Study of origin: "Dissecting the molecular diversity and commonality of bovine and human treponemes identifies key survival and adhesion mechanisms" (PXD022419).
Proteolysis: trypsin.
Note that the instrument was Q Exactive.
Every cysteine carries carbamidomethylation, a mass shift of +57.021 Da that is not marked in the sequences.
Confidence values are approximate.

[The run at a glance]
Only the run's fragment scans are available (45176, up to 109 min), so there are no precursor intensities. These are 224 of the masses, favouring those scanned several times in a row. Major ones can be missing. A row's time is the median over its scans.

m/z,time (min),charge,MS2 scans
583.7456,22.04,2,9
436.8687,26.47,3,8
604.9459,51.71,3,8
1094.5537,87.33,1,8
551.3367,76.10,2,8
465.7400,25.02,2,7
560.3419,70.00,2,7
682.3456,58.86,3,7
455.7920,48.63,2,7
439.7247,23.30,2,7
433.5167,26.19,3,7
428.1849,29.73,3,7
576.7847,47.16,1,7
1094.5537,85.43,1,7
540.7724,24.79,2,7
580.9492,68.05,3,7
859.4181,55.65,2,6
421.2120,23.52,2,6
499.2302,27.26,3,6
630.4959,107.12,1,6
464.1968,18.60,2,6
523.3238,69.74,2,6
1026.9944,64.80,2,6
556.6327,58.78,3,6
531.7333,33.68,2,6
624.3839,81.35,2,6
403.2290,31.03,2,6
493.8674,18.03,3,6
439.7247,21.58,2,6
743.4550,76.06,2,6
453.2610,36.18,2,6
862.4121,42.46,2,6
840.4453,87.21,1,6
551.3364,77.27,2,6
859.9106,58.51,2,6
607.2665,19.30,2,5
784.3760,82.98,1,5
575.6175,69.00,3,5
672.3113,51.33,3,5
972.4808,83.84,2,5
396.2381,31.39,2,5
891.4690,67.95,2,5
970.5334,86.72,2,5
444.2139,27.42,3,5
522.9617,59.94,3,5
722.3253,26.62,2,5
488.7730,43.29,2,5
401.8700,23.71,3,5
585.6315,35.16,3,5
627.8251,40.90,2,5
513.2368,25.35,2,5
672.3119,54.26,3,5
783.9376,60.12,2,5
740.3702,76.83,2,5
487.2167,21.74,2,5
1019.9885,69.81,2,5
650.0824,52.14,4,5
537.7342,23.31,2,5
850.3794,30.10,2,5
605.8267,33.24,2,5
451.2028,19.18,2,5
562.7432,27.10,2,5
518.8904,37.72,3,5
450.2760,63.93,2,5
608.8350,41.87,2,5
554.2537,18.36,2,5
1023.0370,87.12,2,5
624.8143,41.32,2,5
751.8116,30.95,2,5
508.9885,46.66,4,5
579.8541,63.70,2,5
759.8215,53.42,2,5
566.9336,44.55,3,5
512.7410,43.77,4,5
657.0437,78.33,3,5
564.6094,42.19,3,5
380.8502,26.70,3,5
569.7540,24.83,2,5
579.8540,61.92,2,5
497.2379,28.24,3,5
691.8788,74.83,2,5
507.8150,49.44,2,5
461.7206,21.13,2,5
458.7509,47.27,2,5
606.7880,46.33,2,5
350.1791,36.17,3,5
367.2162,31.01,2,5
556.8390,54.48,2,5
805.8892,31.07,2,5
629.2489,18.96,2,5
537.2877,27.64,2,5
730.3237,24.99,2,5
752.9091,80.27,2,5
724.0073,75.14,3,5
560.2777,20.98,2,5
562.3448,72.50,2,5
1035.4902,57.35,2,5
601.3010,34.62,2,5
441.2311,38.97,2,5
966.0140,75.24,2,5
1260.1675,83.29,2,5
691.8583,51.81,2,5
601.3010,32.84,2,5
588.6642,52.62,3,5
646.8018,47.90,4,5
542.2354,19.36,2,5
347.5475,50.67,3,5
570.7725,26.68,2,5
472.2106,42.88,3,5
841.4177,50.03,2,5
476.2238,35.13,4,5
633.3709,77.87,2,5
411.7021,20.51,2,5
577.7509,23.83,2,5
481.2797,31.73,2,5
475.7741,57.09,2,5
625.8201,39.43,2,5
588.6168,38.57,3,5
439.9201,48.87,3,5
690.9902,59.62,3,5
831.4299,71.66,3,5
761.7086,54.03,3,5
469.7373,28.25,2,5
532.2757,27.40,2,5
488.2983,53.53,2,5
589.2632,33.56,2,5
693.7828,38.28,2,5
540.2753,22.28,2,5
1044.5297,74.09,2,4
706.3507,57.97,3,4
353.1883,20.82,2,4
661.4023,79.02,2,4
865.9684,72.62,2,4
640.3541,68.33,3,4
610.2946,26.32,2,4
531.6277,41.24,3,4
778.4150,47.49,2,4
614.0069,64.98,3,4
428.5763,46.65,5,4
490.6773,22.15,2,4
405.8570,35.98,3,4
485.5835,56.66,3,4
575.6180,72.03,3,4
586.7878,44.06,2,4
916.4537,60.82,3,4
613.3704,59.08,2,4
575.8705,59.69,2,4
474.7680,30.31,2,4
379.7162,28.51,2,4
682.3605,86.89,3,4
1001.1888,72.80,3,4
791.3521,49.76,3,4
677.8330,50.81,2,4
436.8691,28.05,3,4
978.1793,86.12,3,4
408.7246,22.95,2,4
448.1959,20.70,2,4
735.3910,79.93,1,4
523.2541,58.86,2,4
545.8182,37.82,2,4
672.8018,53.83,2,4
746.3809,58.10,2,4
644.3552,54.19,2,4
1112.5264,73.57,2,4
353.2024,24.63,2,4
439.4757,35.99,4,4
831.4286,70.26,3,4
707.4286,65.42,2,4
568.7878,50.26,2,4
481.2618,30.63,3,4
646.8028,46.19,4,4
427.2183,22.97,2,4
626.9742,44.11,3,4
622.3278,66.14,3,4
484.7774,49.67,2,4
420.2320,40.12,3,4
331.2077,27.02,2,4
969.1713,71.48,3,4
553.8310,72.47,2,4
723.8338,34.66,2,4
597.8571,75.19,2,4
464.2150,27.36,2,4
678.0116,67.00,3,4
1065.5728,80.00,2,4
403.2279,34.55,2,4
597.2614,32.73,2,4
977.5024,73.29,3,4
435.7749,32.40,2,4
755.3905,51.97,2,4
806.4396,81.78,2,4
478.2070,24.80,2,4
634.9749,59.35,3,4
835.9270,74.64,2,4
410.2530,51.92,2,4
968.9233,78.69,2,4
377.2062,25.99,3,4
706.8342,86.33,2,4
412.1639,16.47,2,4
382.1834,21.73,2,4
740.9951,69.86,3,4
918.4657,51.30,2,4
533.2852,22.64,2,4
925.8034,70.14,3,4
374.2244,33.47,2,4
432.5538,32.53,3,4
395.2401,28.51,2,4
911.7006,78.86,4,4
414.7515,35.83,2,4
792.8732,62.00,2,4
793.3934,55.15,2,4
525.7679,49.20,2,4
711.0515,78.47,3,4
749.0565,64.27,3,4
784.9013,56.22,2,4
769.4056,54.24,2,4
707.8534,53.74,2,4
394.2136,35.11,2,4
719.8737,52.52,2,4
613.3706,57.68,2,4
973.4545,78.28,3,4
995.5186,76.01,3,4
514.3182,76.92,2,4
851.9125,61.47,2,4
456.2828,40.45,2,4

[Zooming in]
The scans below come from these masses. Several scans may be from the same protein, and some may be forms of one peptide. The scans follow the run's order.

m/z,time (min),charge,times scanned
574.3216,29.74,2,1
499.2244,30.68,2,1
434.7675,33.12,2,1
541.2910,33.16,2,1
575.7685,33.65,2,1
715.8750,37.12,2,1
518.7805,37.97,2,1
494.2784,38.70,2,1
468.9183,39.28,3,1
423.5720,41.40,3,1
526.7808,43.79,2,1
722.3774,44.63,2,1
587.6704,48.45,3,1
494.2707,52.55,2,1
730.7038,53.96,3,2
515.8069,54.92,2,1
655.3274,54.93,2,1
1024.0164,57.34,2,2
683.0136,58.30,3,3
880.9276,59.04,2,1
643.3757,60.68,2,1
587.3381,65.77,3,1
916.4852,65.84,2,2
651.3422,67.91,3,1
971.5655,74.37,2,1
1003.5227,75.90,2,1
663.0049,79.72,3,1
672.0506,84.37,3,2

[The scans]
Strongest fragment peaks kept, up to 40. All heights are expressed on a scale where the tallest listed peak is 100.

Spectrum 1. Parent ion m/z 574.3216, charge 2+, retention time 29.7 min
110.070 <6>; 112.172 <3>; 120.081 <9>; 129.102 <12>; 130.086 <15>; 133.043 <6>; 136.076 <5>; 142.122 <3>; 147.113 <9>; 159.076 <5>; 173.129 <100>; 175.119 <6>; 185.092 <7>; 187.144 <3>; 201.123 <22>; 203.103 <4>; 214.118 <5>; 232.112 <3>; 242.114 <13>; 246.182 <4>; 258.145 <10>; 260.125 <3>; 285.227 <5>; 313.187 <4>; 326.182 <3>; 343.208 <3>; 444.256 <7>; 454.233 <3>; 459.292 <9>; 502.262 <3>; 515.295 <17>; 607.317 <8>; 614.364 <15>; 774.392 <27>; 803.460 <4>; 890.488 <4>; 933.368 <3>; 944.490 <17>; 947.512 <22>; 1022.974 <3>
Suggested sequence: SLGSSSAVNVVK
Conf.: very high
From: Small ribosomal subunit protein uS5 (rpsE, S5ZXB6, Treponema pedis)
Explained peaks: 173.129 is a2; 947.512 is y10; 201.123 is b2; 130.086 is y1-NH3; 129.102 is y1-H2O; 258.145 is b3; 459.292 is y4; 147.113 is y1; 214.118 is internal-VN; 159.076 is internal-SA; 803.460 is y8; 890.488 is y9; 313.187 is internal-VNV; 246.182 is y2

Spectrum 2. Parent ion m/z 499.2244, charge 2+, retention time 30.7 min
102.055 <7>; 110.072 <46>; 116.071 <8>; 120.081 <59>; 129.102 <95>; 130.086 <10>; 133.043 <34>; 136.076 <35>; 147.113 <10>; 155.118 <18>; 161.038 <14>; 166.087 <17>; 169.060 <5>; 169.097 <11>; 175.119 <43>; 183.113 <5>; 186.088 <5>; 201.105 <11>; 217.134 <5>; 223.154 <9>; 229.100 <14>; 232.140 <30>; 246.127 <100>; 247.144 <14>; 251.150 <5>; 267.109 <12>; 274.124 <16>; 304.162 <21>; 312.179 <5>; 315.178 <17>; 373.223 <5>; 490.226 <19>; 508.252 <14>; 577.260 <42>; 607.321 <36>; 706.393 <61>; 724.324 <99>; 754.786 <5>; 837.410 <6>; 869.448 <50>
Suggested sequence: CLFSGEER
Conf.: very high
From: Phosphopantetheine adenylyltransferase (coaD, S6A510, Treponema pedis)
Explained peaks: 246.127 is a2; 724.324 is y6; 120.081 is Imm-F; 175.119 is y1; 577.260 is y5; 133.043 is a1; 304.162 is y2; 490.226 is y4; 274.124 is b2; 102.055 is Imm-E; 837.410 is y7

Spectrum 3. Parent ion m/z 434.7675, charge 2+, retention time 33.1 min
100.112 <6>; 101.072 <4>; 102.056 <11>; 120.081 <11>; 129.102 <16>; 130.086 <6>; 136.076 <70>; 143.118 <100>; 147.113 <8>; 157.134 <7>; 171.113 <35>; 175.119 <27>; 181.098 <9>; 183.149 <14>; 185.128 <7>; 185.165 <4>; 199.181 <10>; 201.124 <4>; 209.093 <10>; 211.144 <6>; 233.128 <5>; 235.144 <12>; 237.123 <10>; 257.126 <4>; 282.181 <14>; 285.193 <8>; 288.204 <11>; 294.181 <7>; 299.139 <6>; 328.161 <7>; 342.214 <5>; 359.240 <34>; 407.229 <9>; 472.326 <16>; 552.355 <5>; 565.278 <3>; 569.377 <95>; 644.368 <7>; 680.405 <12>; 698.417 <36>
Suggested sequence: AVEPIAIR
Conf.: very high
From: peptidoglycan glycosyltransferase (TPE_2231, S5ZWE5, Treponema pedis)
Explained peaks: 143.118 is a2; 569.377 is y5; 698.417 is y6; 171.113 is b2; 359.240 is y3; 175.119 is y1; 472.326 is y4; 183.149 is internal-PI-CO; 282.181 is internal-PIA; 680.405 is y6-H2O; 102.056 is Imm-E; 288.204 is y2; 285.193 is y5++; 185.128 is internal-IA; 157.134 is internal-IA-CO; 211.144 is internal-PI; 342.214 is y3-NH3; 552.355 is y5-NH3

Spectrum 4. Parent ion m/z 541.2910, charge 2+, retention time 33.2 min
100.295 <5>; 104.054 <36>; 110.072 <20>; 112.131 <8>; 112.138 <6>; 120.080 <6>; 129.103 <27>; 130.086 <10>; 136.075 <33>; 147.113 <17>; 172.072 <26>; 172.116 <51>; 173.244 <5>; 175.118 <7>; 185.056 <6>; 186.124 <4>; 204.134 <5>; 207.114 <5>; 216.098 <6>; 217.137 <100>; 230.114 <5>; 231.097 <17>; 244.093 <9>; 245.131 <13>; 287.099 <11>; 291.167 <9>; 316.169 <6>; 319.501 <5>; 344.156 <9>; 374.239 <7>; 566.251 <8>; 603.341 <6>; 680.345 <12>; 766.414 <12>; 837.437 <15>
Suggested sequence: MLAYTQNIK
Conf.: high
From: peptidoglycan glycosyltransferase (TPE_2231, S5ZWE5, Treponema pedis)
Explained peaks: 217.137 is a2; 104.054 is Imm-M; 136.075 is Imm-Y; 129.103 is y1-H2O; 147.113 is y1; 837.437 is y7; 245.131 is b2; 766.414 is y6; 130.086 is y1-NH3; 344.156 is internal-TQN; 374.239 is y3; 603.341 is y5; 316.169 is b3; 230.114 is internal-TQ

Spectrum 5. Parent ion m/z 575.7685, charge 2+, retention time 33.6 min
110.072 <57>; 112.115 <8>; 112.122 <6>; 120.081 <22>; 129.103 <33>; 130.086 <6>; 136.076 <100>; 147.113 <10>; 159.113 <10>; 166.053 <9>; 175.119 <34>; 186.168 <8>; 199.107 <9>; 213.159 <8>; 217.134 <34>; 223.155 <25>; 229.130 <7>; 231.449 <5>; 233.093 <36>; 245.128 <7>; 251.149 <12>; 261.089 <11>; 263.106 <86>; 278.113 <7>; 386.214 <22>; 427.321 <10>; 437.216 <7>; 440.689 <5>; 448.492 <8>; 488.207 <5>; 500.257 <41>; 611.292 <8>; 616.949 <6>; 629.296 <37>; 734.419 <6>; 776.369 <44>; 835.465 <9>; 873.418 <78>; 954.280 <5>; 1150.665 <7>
Suggested sequence: YNPFENPNR
Conf.: very high
From: peptidoglycan glycosyltransferase (TPE_2231, S5ZWE5, Treponema pedis)
Explained peaks: 136.076 is Imm-Y; 873.418 is y7; 776.369 is y6; 500.257 is y4; 629.296 is y5; 217.134 is internal-PF-CO; 175.119 is y1; 120.081 is Imm-F; 386.214 is y3; 261.089 is b2-NH3; 611.292 is y5-H2O; 278.113 is b2; 245.128 is internal-PF; 437.216 is y7++

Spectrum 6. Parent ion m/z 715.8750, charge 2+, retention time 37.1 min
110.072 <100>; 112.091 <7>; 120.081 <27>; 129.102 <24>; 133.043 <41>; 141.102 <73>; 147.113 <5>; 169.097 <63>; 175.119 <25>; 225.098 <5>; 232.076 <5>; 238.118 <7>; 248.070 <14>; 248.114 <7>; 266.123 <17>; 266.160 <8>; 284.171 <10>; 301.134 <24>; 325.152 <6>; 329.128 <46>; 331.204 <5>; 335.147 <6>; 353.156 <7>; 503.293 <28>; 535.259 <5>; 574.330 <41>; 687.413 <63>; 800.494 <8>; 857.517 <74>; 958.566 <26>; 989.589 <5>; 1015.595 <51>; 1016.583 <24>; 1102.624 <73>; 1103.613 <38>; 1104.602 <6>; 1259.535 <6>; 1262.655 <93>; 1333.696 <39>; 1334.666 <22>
Suggested sequence: PACSGTGIIAGGTIR
Conf.: very high
From: Small ribosomal subunit protein uS5 (rpsE, S5ZXB6, Treponema pedis)
Explained peaks: 1262.655 is y13; 857.517 is y9; 1102.624 is y12; 141.102 is a2; 687.413 is y7; 169.097 is b2; 1015.595 is y11; 329.128 is b3; 133.043 is Imm-C(cam); 574.330 is y6; 1333.696 is y14; 503.293 is y5; 958.566 is y10; 175.119 is y1; 301.134 is a3; 248.070 is internal-CS; 800.494 is y8; 232.076 is internal-AC

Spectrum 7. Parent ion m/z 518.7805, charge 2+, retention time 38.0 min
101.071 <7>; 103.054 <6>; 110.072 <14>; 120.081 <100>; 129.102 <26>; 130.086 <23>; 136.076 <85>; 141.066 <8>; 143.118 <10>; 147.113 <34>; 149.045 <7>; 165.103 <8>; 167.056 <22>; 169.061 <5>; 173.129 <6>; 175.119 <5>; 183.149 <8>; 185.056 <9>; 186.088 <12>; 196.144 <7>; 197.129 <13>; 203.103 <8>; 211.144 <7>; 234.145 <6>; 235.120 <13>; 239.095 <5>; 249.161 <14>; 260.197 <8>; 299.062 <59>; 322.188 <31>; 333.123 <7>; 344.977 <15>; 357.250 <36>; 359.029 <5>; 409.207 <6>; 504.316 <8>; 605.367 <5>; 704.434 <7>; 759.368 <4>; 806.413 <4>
Suggested sequence: ANM(+15.99)VTFPLK
Conf.: very high
From: Small ribosomal subunit protein uS5 (rpsE, S5ZXB6, Treponema pedis)
Explained peaks: 120.081 is Imm-F; 357.250 is y3; 147.113 is y1; 129.102 is y1-H2O; 130.086 is y1-NH3; 186.088 is b2; 260.197 is y2; 504.316 is y4; 704.434 is y6; 333.123 is b3; 169.061 is b2-NH3; 605.367 is y5

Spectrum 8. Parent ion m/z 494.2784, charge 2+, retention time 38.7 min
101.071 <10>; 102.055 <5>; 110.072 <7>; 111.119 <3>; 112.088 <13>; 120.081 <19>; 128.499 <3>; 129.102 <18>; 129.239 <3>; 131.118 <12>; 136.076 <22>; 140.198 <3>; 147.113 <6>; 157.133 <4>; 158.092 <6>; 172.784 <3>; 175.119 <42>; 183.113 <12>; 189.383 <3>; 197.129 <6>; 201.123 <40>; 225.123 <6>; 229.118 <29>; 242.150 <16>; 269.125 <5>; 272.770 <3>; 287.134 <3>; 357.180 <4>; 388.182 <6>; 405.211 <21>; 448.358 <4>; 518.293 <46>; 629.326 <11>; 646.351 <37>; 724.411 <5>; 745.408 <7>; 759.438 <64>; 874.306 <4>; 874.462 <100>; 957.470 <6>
Suggested sequence: IDLQLTER
Conf.: very high
From: Phosphopantetheine adenylyltransferase (coaD, S6A510, Treponema pedis)
Explained peaks: 874.462 is y7; 759.438 is y6; 518.293 is y4; 175.119 is y1; 201.123 is a2; 646.351 is y5; 229.118 is b2; 405.211 is y3; 242.150 is internal-LQ; 112.088 is Imm-R-NH3; 629.326 is y5-NH3; 101.071 is Imm-Q; 388.182 is y3-NH3; 158.092 is y1-NH3; 102.055 is Imm-E; 357.180 is internal-DLQ; 287.134 is y2-NH3

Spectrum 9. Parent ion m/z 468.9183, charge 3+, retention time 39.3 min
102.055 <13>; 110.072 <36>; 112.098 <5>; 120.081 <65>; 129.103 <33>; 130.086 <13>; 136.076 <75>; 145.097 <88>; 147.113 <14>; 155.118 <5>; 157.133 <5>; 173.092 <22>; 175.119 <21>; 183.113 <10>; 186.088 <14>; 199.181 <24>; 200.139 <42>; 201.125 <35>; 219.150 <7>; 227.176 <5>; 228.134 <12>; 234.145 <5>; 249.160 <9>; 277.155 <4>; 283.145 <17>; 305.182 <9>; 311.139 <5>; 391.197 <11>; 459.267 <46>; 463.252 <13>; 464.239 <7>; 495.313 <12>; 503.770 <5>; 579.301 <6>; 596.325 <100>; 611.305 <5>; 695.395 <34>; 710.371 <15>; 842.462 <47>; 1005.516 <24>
Suggested sequence: TANLYFVHGNIR
Conf.: very high
From: Uncharacterized AAA domain-containing protein ycf46 (TPE_2130, S6A8X8, Treponema pedis)
Explained peaks: 596.325 is y5; 145.097 is a2; 136.076 is Imm-Y; 120.081 is Imm-F; 842.462 is y7; 459.267 is y4; 200.139 is internal-NL-CO; 110.072 is Imm-H; 695.395 is y6; 173.092 is b2; 175.119 is y1; 283.145 is internal-YF-CO; 186.088 is internal-AN; 228.134 is internal-NL; 391.197 is internal-NLY; 249.160 is internal-LY-CO; 579.301 is y5-NH3; 311.139 is internal-YF; 277.155 is internal-LY

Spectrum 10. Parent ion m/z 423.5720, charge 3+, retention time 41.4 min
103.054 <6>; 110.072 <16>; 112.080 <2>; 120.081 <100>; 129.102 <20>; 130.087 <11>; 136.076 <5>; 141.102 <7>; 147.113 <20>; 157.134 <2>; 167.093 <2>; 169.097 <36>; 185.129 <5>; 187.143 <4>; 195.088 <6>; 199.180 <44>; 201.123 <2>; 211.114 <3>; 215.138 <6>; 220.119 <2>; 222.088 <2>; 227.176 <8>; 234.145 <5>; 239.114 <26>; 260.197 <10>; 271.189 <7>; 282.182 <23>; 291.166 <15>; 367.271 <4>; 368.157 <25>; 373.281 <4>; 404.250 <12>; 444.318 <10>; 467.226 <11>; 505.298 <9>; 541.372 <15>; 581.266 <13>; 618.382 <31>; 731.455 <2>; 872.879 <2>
Suggested sequence: THEVNFPAIIK
Conf.: very high
From: Uncharacterized AAA domain-containing protein ycf46 (TPE_2130, S6A8X8, Treponema pedis)
Explained peaks: 120.081 is Imm-F; 199.180 is internal-II-CO; 169.097 is internal-PA; 239.114 is b2; 368.157 is b3; 282.182 is internal-PAI; 129.102 is y1-H2O; 147.113 is y1; 110.072 is Imm-H; 541.372 is y5; 581.266 is b5; 130.087 is y1-NH3; 467.226 is b4; 260.197 is y2; 444.318 is y4; 227.176 is internal-II; 141.102 is internal-PA-CO; 271.189 is y5++; 185.129 is internal-AI; 373.281 is y3; 187.143 is y3++; 157.134 is internal-AI-CO

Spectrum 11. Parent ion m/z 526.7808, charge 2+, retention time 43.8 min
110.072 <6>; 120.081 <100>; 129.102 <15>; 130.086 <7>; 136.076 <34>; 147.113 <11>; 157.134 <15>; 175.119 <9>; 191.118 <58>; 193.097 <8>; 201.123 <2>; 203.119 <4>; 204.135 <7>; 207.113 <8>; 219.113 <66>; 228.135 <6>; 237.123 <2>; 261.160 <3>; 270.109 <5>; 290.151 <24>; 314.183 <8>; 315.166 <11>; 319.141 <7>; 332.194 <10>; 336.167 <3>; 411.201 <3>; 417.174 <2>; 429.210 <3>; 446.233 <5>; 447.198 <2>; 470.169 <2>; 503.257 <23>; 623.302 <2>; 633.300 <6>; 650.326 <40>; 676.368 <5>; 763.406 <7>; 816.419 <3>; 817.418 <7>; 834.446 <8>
Suggested sequence: AFAIFGNQGK
Conf.: very high
From: peptidoglycan glycosyltransferase (TPE_2231, S5ZWE5, Treponema pedis)
Explained peaks: 120.081 is Imm-F; 219.113 is b2; 191.118 is a2; 650.326 is y6; 290.151 is b3; 503.257 is y5; 129.102 is y1-H2O; 147.113 is y1; 315.166 is y3-NH3; 332.194 is y3; 834.446 is y8; 314.183 is y3-H2O; 130.086 is y1-NH3; 204.135 is y2; 319.141 is internal-FGN; 817.418 is y8-NH3; 763.406 is y7; 633.300 is y6-NH3; 446.233 is y4; 429.210 is y4-NH3; 261.160 is internal-IF; 447.198 is internal-FGNQ

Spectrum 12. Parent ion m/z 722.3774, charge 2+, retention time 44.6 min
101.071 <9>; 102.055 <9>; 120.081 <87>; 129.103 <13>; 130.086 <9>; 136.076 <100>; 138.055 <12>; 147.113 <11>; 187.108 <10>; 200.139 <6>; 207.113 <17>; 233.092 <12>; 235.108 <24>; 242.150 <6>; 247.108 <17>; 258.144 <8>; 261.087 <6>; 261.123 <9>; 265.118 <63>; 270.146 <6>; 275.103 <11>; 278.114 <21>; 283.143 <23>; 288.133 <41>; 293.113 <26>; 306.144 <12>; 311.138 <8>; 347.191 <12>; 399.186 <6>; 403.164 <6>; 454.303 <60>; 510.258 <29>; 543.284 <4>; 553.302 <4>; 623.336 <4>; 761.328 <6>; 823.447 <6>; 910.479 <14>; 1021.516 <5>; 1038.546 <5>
Suggested sequence: EYIQSSLIYAEK
Conf.: high
From: Uncharacterized protein (TPE_0354, S5ZS14, Treponema pedis)
Explained peaks: 136.076 is Imm-Y; 265.118 is a2; 510.258 is y4; 293.113 is b2; 235.108 is internal-YA; 207.113 is internal-YA-CO; 910.479 is y8; 129.103 is y1-H2O; 347.191 is y3; 147.113 is y1; 275.103 is b2-H2O; 130.086 is y1-NH3; 102.055 is a1; 101.071 is Imm-Q; 258.144 is y2-H2O; 242.150 is internal-IQ; 823.447 is y7; 1021.516 is y9-NH3; 1038.546 is y9; 623.336 is y5

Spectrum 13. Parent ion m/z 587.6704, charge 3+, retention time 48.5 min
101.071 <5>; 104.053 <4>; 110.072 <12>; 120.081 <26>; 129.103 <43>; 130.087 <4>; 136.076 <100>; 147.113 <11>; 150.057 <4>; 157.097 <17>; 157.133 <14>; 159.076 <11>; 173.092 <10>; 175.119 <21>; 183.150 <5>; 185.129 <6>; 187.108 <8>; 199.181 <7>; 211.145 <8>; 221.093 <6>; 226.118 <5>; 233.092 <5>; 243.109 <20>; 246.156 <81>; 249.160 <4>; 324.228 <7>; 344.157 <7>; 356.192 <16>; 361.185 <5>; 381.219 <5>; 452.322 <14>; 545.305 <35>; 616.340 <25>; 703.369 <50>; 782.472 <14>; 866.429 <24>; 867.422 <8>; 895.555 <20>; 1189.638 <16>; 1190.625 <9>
Suggested sequence: VGSSIKPLIYSAAIDAR
Conf.: very high
From: peptidoglycan glycosyltransferase (TPE_2231, S5ZWE5, Treponema pedis)
Explained peaks: 136.076 is Imm-Y; 246.156 is y2; 703.369 is y7; 129.103 is a2; 545.305 is y5; 616.340 is y6; 866.429 is y8; 175.119 is y1; 895.555 is b9; 157.097 is b2; 1189.638 is y11; 782.472 is b8; 157.133 is internal-AI-CO; 452.322 is internal-IKPL; 159.076 is internal-SA; 211.145 is internal-PL; 324.228 is internal-PLI; 344.157 is y3-NH3; 185.129 is internal-AI; 183.150 is internal-PL-CO; 226.118 is b3-H2O; 361.185 is y3

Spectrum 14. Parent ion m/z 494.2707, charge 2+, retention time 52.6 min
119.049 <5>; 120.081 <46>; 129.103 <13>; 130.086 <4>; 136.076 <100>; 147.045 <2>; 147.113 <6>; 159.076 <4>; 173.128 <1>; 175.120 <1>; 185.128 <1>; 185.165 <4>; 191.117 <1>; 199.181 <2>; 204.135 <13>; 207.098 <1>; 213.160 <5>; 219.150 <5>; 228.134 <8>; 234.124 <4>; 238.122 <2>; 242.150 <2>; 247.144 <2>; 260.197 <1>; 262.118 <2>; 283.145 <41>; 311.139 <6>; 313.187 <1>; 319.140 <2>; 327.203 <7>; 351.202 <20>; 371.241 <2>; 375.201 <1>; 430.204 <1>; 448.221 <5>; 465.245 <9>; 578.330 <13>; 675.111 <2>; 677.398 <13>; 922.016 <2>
Suggested sequence: YFVLNFGK
Conf.: very high
From: Uncharacterized AAA domain-containing protein ycf46 (TPE_2130, S6A8X8, Treponema pedis)
Explained peaks: 136.076 is Imm-Y; 120.081 is Imm-F; 283.145 is a2; 351.202 is y3; 204.135 is y2; 578.330 is y5; 677.398 is y6; 129.103 is y1-H2O; 465.245 is y4; 228.134 is internal-LN; 327.203 is internal-VLN; 147.113 is y1; 311.139 is b2; 213.160 is internal-VL; 219.150 is internal-FV-CO; 448.221 is y4-NH3; 130.086 is y1-NH3; 185.165 is internal-VL-CO; 234.124 is internal-NF-CO; 247.144 is internal-FV; 262.118 is internal-NF; 319.140 is internal-NFG; 375.201 is internal-LNF

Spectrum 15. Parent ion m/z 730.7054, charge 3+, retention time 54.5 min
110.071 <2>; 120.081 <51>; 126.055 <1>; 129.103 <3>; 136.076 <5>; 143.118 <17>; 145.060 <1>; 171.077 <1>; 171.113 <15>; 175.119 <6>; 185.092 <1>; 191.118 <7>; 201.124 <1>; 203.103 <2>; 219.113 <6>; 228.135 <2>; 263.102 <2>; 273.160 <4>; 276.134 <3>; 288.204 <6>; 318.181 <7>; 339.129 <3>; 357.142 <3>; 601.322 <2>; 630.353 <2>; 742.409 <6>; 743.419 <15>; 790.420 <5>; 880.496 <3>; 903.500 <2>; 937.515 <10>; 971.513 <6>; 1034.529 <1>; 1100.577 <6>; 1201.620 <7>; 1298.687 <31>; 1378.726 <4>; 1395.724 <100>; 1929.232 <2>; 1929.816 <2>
Suggested sequence: AVFAGSFDPPTYGHLNVIER
Conf.: very high
From: Phosphopantetheine adenylyltransferase (coaD, S6A510, Treponema pedis)
Explained peaks: 1395.724 is y12; 120.081 is Imm-F; 1298.687 is y11; 143.118 is a2; 171.113 is b2; 937.515 is y8; 1201.620 is y10; 318.181 is b3; 191.118 is internal-FA-CO; 175.119 is y1; 1100.577 is y9; 219.113 is internal-FA; 136.076 is Imm-Y; 1378.726 is y12-NH3; 276.134 is internal-FAG; 880.496 is y7; 601.322 is y10++; 630.353 is y5; 263.102 is internal-FD; 110.071 is Imm-H; 228.135 is internal-LN; 145.060 is internal-GS

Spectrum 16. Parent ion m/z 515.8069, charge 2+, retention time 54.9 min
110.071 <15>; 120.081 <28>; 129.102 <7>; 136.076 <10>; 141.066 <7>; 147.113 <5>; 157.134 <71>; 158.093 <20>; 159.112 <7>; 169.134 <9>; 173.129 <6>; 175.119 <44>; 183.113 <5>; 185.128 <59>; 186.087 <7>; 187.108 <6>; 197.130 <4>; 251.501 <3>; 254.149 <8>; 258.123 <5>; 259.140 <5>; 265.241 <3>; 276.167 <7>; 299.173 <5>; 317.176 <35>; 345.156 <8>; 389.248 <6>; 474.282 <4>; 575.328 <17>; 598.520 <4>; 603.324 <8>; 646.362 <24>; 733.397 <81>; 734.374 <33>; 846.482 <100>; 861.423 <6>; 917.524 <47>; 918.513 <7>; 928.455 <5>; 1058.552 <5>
Suggested sequence: IALSAWLTR
Conf.: very high
From: peptidoglycan glycosyltransferase (TPE_2231, S5ZWE5, Treponema pedis)
Explained peaks: 846.482 is y7; 733.397 is y6; 157.134 is a2; 185.128 is b2; 917.524 is y8; 175.119 is y1; 646.362 is y5; 158.093 is y1-NH3; 575.328 is y4; 345.156 is internal-SAW; 276.167 is y2; 389.248 is y3; 259.140 is y2-NH3; 258.123 is internal-AW

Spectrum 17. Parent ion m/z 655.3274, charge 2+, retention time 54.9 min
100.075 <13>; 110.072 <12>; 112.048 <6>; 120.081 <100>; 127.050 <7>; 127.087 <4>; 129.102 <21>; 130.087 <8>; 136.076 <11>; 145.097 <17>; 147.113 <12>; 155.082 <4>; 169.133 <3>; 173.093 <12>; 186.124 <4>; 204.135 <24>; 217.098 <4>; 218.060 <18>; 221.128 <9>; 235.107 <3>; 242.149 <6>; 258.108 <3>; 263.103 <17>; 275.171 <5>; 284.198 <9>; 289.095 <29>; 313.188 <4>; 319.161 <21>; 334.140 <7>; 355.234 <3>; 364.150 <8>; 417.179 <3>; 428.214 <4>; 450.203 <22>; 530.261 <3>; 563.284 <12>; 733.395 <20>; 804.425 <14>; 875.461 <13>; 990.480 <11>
Suggested sequence: ATFDAAGLLMDGK
Conf.: very high
From: Small ribosomal subunit protein uS5 (rpsE, S5ZXB6, Treponema pedis)
Explained peaks: 120.081 is Imm-F; 204.135 is y2; 450.203 is y4; 129.102 is y1-H2O; 319.161 is y3; 733.395 is y7; 263.103 is internal-FD; 145.097 is a2; 804.425 is y8; 875.461 is y9; 173.093 is b2; 147.113 is y1; 563.284 is y5; 990.480 is y10; 284.198 is internal-GLL; 130.087 is y1-NH3; 364.150 is internal-TFD; 334.140 is internal-FDA; 242.149 is internal-AGL; 313.188 is internal-AAGL; 155.082 is b2-H2O; 186.124 is y2-H2O; 417.179 is b4-H2O; 258.108 is internal-DAA; 235.107 is internal-FD-CO; 355.234 is internal-AGLL

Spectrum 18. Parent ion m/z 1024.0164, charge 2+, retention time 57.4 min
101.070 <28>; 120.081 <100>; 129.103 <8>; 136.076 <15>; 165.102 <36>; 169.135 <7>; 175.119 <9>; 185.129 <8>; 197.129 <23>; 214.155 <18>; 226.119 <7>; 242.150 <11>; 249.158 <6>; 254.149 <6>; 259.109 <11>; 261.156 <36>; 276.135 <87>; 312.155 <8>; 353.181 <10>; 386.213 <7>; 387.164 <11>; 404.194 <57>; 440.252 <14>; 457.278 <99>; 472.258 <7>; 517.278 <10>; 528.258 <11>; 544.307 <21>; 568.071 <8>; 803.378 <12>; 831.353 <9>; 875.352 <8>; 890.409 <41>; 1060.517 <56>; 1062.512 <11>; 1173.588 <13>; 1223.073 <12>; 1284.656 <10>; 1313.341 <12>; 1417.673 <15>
Suggested sequence: FQQLIEDLGISGDSSPVNK
Conf.: high
From: Uncharacterized protein (TPE_1238, S5ZZL3, Treponema pedis)
Explained peaks: 120.081 is Imm-F; 457.278 is y4; 276.135 is b2; 404.194 is b3; 1060.517 is y11; 890.409 is y9; 261.156 is y2; 101.070 is Imm-Q; 197.129 is internal-PV; 544.307 is y5; 214.155 is internal-QL-CO; 1417.673 is y14; 440.252 is y4-NH3; 1173.588 is y12; 803.378 is y8; 242.150 is internal-QL; 259.109 is b2-NH3; 387.164 is b3-NH3; 1284.656 is b12-NH3; 517.278 is b4; 129.103 is y1-H2O; 169.135 is internal-PV-CO

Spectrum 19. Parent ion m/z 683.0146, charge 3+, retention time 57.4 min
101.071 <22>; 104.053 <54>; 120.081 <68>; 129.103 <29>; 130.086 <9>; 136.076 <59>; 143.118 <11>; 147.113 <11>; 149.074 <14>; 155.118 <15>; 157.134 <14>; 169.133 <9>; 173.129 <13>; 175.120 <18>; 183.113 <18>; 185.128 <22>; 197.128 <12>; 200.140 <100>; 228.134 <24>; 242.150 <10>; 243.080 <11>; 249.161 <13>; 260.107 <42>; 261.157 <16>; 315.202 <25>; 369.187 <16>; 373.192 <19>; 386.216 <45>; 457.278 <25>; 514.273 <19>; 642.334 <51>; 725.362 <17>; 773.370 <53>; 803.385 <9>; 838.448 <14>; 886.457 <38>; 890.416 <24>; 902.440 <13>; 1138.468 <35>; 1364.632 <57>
Same neutral mass as scan 18, in a different charge state and at about the same time. Recurring here: scan 18's y2, y4, y8 and y9.
Suggested sequence: FQQLIEDLGISGDSSPVNK
Conf.: high
From: Uncharacterized protein (TPE_1238, S5ZZL3, Treponema pedis)
Explained peaks: 120.081 is Imm-F; 886.457 is y17++; 129.103 is y1-H2O; 457.278 is y4; 890.416 is y9; 101.071 is Imm-Q; 261.157 is y2; 147.113 is y1; 803.385 is y8; 130.086 is y1-NH3

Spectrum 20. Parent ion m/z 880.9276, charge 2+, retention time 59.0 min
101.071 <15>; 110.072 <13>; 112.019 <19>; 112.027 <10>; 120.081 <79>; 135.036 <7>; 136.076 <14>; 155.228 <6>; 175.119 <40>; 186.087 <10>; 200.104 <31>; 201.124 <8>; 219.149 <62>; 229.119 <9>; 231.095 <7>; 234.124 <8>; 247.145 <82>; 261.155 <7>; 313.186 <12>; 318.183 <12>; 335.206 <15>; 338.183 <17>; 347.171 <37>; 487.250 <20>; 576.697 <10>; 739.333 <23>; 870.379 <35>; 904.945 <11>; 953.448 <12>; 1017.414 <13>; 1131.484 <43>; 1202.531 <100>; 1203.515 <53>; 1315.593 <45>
Suggested sequence: VFAQIANFMGNTEYR
Conf.: very high
From: Uncharacterized AAA domain-containing protein ycf46 (TPE_2130, S6A8X8, Treponema pedis)
Explained peaks: 1202.531 is y10; 247.145 is b2; 120.081 is Imm-F; 219.149 is a2; 1315.593 is y11; 1131.484 is y9; 175.119 is y1; 347.171 is internal-FAQ; 870.379 is y7; 200.104 is internal-AQ; 739.333 is y6; 338.183 is y2; 101.071 is Imm-Q; 136.076 is Imm-Y; 318.183 is b3; 313.186 is internal-AQI; 186.087 is internal-AN

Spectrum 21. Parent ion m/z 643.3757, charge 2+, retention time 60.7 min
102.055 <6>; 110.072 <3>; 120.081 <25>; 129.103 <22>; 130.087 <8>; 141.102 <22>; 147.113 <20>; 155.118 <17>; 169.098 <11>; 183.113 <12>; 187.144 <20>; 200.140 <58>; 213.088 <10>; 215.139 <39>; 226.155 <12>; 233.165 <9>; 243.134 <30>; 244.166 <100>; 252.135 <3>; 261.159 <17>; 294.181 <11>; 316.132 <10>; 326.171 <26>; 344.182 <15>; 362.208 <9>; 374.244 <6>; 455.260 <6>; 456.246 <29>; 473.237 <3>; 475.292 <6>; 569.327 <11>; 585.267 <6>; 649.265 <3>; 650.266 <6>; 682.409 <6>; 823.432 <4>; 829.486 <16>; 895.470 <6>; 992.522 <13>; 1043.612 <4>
Suggested sequence: IETIFLLPDPK
Conf.: very high
From: Phosphopantetheine adenylyltransferase (coaD, S6A510, Treponema pedis)
Explained peaks: 244.166 is y2; 215.139 is a2; 243.134 is b2; 456.246 is y4; 326.171 is b3-H2O; 120.081 is Imm-F; 129.103 is y1-H2O; 147.113 is y1; 261.159 is internal-IF; 829.486 is y7; 344.182 is b3; 226.155 is y2-H2O; 569.327 is y5; 213.088 is internal-PD; 233.165 is internal-IF-CO; 362.208 is internal-TIF; 130.087 is y1-NH3; 682.409 is y6; 475.292 is internal-TIFL; 374.244 is internal-IFL; 102.055 is Imm-E; 1043.612 is y9

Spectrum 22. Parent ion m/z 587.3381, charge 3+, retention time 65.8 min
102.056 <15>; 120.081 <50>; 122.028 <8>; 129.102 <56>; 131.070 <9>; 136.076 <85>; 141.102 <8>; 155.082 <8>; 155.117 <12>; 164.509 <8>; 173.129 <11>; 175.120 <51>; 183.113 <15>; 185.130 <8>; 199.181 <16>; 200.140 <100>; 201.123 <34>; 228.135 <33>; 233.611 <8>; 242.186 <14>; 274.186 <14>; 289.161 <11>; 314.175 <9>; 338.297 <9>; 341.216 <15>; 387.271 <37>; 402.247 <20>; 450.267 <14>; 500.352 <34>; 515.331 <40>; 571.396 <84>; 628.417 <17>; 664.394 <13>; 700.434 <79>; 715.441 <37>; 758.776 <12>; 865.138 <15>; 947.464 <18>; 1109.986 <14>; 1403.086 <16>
Suggested sequence: IKFDISGADIEAILVR
Conf.: high
From: Uncharacterized AAA domain-containing protein ycf46 (TPE_2130, S6A8X8, Treponema pedis)
Explained peaks: 571.396 is y5; 700.434 is y6; 175.120 is y1; 120.081 is Imm-F; 387.271 is y3; 500.352 is y4; 102.056 is Imm-E; 274.186 is y2; 242.186 is b2

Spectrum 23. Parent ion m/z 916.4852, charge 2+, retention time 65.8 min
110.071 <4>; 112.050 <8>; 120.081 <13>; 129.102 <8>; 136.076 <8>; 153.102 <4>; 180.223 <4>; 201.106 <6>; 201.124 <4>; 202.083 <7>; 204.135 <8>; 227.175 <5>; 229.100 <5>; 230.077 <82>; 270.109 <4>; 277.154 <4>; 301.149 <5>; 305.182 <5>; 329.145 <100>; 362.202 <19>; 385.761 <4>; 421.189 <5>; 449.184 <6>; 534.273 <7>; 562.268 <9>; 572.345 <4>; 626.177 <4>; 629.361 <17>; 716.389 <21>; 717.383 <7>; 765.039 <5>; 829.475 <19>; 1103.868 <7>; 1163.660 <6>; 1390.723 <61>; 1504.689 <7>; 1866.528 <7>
Suggested sequence: NDVLPMGYLISGPIGTGK
Conf.: very high
From: Uncharacterized AAA domain-containing protein ycf46 (TPE_2130, S6A8X8, Treponema pedis)
Explained peaks: 329.145 is b3; 230.077 is b2; 1390.723 is y14; 716.389 is y8; 829.475 is y9; 362.202 is y4; 629.361 is y7; 562.268 is internal-PMGYL; 136.076 is Imm-Y; 204.135 is y2; 129.102 is y1-H2O; 202.083 is a2; 201.106 is internal-PM-CO; 449.184 is internal-PMGY; 301.149 is a3; 227.175 is internal-LI; 229.100 is internal-PM; 305.182 is y3; 572.345 is y6; 277.154 is internal-YL; 201.124 is internal-IS

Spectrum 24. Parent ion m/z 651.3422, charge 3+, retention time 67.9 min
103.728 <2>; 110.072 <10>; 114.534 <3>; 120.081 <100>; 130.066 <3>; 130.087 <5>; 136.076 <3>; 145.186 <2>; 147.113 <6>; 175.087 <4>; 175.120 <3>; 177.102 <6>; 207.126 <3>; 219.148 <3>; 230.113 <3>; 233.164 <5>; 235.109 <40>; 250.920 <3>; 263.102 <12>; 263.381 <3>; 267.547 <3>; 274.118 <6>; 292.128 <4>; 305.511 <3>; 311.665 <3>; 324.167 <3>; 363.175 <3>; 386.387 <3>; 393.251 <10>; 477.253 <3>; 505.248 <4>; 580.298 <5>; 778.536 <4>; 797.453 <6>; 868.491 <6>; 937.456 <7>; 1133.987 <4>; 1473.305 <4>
Suggested sequence: DFLPHQAAGFAGSFLFVK
Conf.: high
From: Uncharacterized AAA domain-containing protein ycf46 (TPE_2130, S6A8X8, Treponema pedis)
Explained peaks: 120.081 is Imm-F; 235.109 is a2; 263.102 is b2; 393.251 is y3; 110.072 is Imm-H; 937.456 is b9; 797.453 is y7; 147.113 is y1; 274.118 is internal-GSF-H2O; 868.491 is y8; 130.087 is y1-NH3; 292.128 is internal-GSF; 505.248 is internal-PHQAA; 363.175 is internal-PHQ

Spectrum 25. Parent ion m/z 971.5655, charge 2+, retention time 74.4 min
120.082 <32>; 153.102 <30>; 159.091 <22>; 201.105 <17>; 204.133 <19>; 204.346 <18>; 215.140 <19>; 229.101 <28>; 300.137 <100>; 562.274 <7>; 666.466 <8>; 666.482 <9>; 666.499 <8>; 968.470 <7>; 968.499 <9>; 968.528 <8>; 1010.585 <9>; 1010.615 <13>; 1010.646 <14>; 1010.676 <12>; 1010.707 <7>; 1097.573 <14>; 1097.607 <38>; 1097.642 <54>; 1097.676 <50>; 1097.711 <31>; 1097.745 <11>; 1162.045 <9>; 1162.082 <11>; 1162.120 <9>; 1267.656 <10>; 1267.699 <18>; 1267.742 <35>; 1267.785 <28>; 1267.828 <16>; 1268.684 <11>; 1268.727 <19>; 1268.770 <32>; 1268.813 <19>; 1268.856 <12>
Suggested sequence: VYPMALGISAITPVQLLR
Conf.: low
From: peptidoglycan glycosyltransferase (TPE_2231, S5ZWE5, Treponema pedis), if the peptide is right
Explained peaks: 1097.676 is y10; 1267.785 is y12; 1010.646 is y9; 562.274 is b5

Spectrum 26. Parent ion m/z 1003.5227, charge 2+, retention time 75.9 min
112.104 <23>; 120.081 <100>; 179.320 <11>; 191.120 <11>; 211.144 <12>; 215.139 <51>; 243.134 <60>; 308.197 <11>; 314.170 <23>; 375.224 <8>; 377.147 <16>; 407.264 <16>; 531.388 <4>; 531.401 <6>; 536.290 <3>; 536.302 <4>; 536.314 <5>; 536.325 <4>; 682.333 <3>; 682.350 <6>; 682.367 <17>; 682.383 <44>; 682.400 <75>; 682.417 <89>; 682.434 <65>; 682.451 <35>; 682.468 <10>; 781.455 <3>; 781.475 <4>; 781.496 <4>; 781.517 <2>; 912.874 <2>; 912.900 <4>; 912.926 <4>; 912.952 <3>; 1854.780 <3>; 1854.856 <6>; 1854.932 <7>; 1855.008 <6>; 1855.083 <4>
Suggested sequence: ELAFFGGDLSGMVPPLVEK
Conf.: high
From: Phosphopantetheine adenylyltransferase (coaD, S6A510, Treponema pedis)
Explained peaks: 120.081 is Imm-F; 682.417 is y6; 243.134 is b2; 215.139 is a2; 314.170 is b3; 377.147 is internal-FGGD; 407.264 is internal-VPPL; 211.144 is internal-PL; 308.197 is internal-PPL; 375.224 is y3; 781.475 is y7

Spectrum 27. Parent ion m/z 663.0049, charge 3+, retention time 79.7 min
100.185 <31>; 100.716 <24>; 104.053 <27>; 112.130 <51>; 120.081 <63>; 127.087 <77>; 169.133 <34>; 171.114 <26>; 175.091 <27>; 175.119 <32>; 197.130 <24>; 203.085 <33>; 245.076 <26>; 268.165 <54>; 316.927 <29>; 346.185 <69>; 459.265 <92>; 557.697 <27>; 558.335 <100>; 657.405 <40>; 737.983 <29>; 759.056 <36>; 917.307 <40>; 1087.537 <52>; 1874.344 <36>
Suggested sequence: AMSPVAVMIDEADVVLGNR
Conf.: high
From: Uncharacterized AAA domain-containing protein ycf46 (TPE_2130, S6A8X8, Treponema pedis)
Explained peaks: 558.335 is y5; 459.265 is y4; 346.185 is y3; 268.165 is internal-PVA; 1087.537 is y10; 657.405 is y6; 169.133 is internal-PV-CO; 203.085 is b2; 175.119 is y1; 175.091 is a2; 104.053 is Imm-M; 171.114 is internal-VA; 245.076 is internal-DE; 197.130 is internal-PV

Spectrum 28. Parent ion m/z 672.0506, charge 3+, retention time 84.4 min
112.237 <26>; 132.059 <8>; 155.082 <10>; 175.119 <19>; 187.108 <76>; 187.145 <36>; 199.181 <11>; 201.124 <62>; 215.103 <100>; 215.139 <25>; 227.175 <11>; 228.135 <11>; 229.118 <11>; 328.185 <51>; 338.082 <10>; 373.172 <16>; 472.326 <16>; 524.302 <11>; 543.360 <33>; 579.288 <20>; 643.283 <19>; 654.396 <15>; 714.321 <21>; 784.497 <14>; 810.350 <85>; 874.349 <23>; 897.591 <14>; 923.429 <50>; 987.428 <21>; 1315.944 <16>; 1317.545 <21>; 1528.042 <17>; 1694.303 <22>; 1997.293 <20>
Suggested sequence: DLINYGGISPSLIQALLAR
Conf.: high
From: peptidoglycan glycosyltransferase (TPE_2231, S5ZWE5, Treponema pedis)
Explained peaks: 201.124 is a2; 543.360 is y5; 175.119 is y1; 472.326 is y4; 654.396 is y6-NH3; 897.591 is y8; 784.497 is y7; 229.118 is b2

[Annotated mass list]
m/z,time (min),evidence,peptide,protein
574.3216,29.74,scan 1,SLGSSSAVNVVK,rpsE
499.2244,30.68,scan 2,CLFSGEER,coaD
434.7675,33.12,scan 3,AVEPIAIR,peptidoglycan glycosyltransferase (S5ZWE5)
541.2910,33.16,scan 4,MLAYTQNIK,peptidoglycan glycosyltransferase (S5ZWE5)
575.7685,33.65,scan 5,YNPFENPNR,peptidoglycan glycosyltransferase (S5ZWE5)
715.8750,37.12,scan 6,PACSGTGIIAGGTIR,rpsE
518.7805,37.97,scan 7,ANM(+15.99)VTFPLK,rpsE
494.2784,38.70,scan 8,IDLQLTER,coaD
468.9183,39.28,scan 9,TANLYFVHGNIR,Uncharacterized AAA domain-containing protein ycf46 (S6A8X8)
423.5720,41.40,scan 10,THEVNFPAIIK,Uncharacterized AAA domain-containing protein ycf46 (S6A8X8)
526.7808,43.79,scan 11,AFAIFGNQGK,peptidoglycan glycosyltransferase (S5ZWE5)
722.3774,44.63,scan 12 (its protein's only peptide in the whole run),EYIQSSLIYAEK,Uncharacterized protein (S5ZS14) (rests on one peptide)
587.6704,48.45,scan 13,VGSSIKPLIYSAAIDAR,peptidoglycan glycosyltransferase (S5ZWE5)
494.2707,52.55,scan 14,YFVLNFGK,Uncharacterized AAA domain-containing protein ycf46 (S6A8X8)
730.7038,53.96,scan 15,AVFAGSFDPPTYGHLNVIER,coaD
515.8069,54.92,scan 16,IALSAWLTR,peptidoglycan glycosyltransferase (S5ZWE5)
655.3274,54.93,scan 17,ATFDAAGLLMDGK,rpsE
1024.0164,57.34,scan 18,FQQLIEDLGISGDSSPVNK,Uncharacterized protein (S5ZZL3)
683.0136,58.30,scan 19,FQQLIEDLGISGDSSPVNK,Uncharacterized protein (S5ZZL3)
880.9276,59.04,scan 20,VFAQIANFMGNTEYR,Uncharacterized AAA domain-containing protein ycf46 (S6A8X8)
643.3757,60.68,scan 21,IETIFLLPDPK,coaD
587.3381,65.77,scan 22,IKFDISGADIEAILVR,Uncharacterized AAA domain-containing protein ycf46 (S6A8X8)
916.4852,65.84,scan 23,NDVLPMGYLISGPIGTGK,Uncharacterized AAA domain-containing protein ycf46 (S6A8X8)
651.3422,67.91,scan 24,DFLPHQAAGFAGSFLFVK,Uncharacterized AAA domain-containing protein ycf46 (S6A8X8)
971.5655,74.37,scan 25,VYPMALGISAITPVQLLR (uncertain),"peptidoglycan glycosyltransferase (S5ZWE5), if the peptide is right"
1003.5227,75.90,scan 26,ELAFFGGDLSGMVPPLVEK,coaD
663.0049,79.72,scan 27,AMSPVAVMIDEADVVLGNR,Uncharacterized AAA domain-containing protein ycf46 (S6A8X8)
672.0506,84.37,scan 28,DLINYGGISPSLIQALLAR,peptidoglycan glycosyltransferase (S5ZWE5)

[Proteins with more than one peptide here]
- Scans 1, 6, 7 and 17: 4 peptides of Small ribosomal subunit protein uS5 (rpsE, S5ZXB6, Treponema pedis). These scans cover residues 76-84, 105-119 and 134-158 of its 173 residues.
- Scans 2, 8, 15, 21 and 26: 5 peptides of Phosphopantetheine adenylyltransferase (coaD, S6A510, Treponema pedis). These scans cover residues 4-23, 43-50, 112-122, 133-151 and 157-164 of its 164 residues.
- Scans 3, 4, 5, 11, 13, 16 and 28: 7 peptides of peptidoglycan glycosyltransferase (TPE_2231, S5ZWE5, Treponema pedis). These scans cover residues 38-46, 80-98, 222-230, 269-277, 460-476 and 579-596 of its 867 residues. Scan 25 may belong here too.
- Scans 9, 10, 14, 20, 22, 23, 24 and 27: 8 peptides of Uncharacterized AAA domain-containing protein ycf46 (TPE_2130, S6A8X8, Treponema pedis). These scans cover residues 32-61, 128-135, 324-341, 383-401, 413-427, 482-492 and 494-509 of its 587 residues.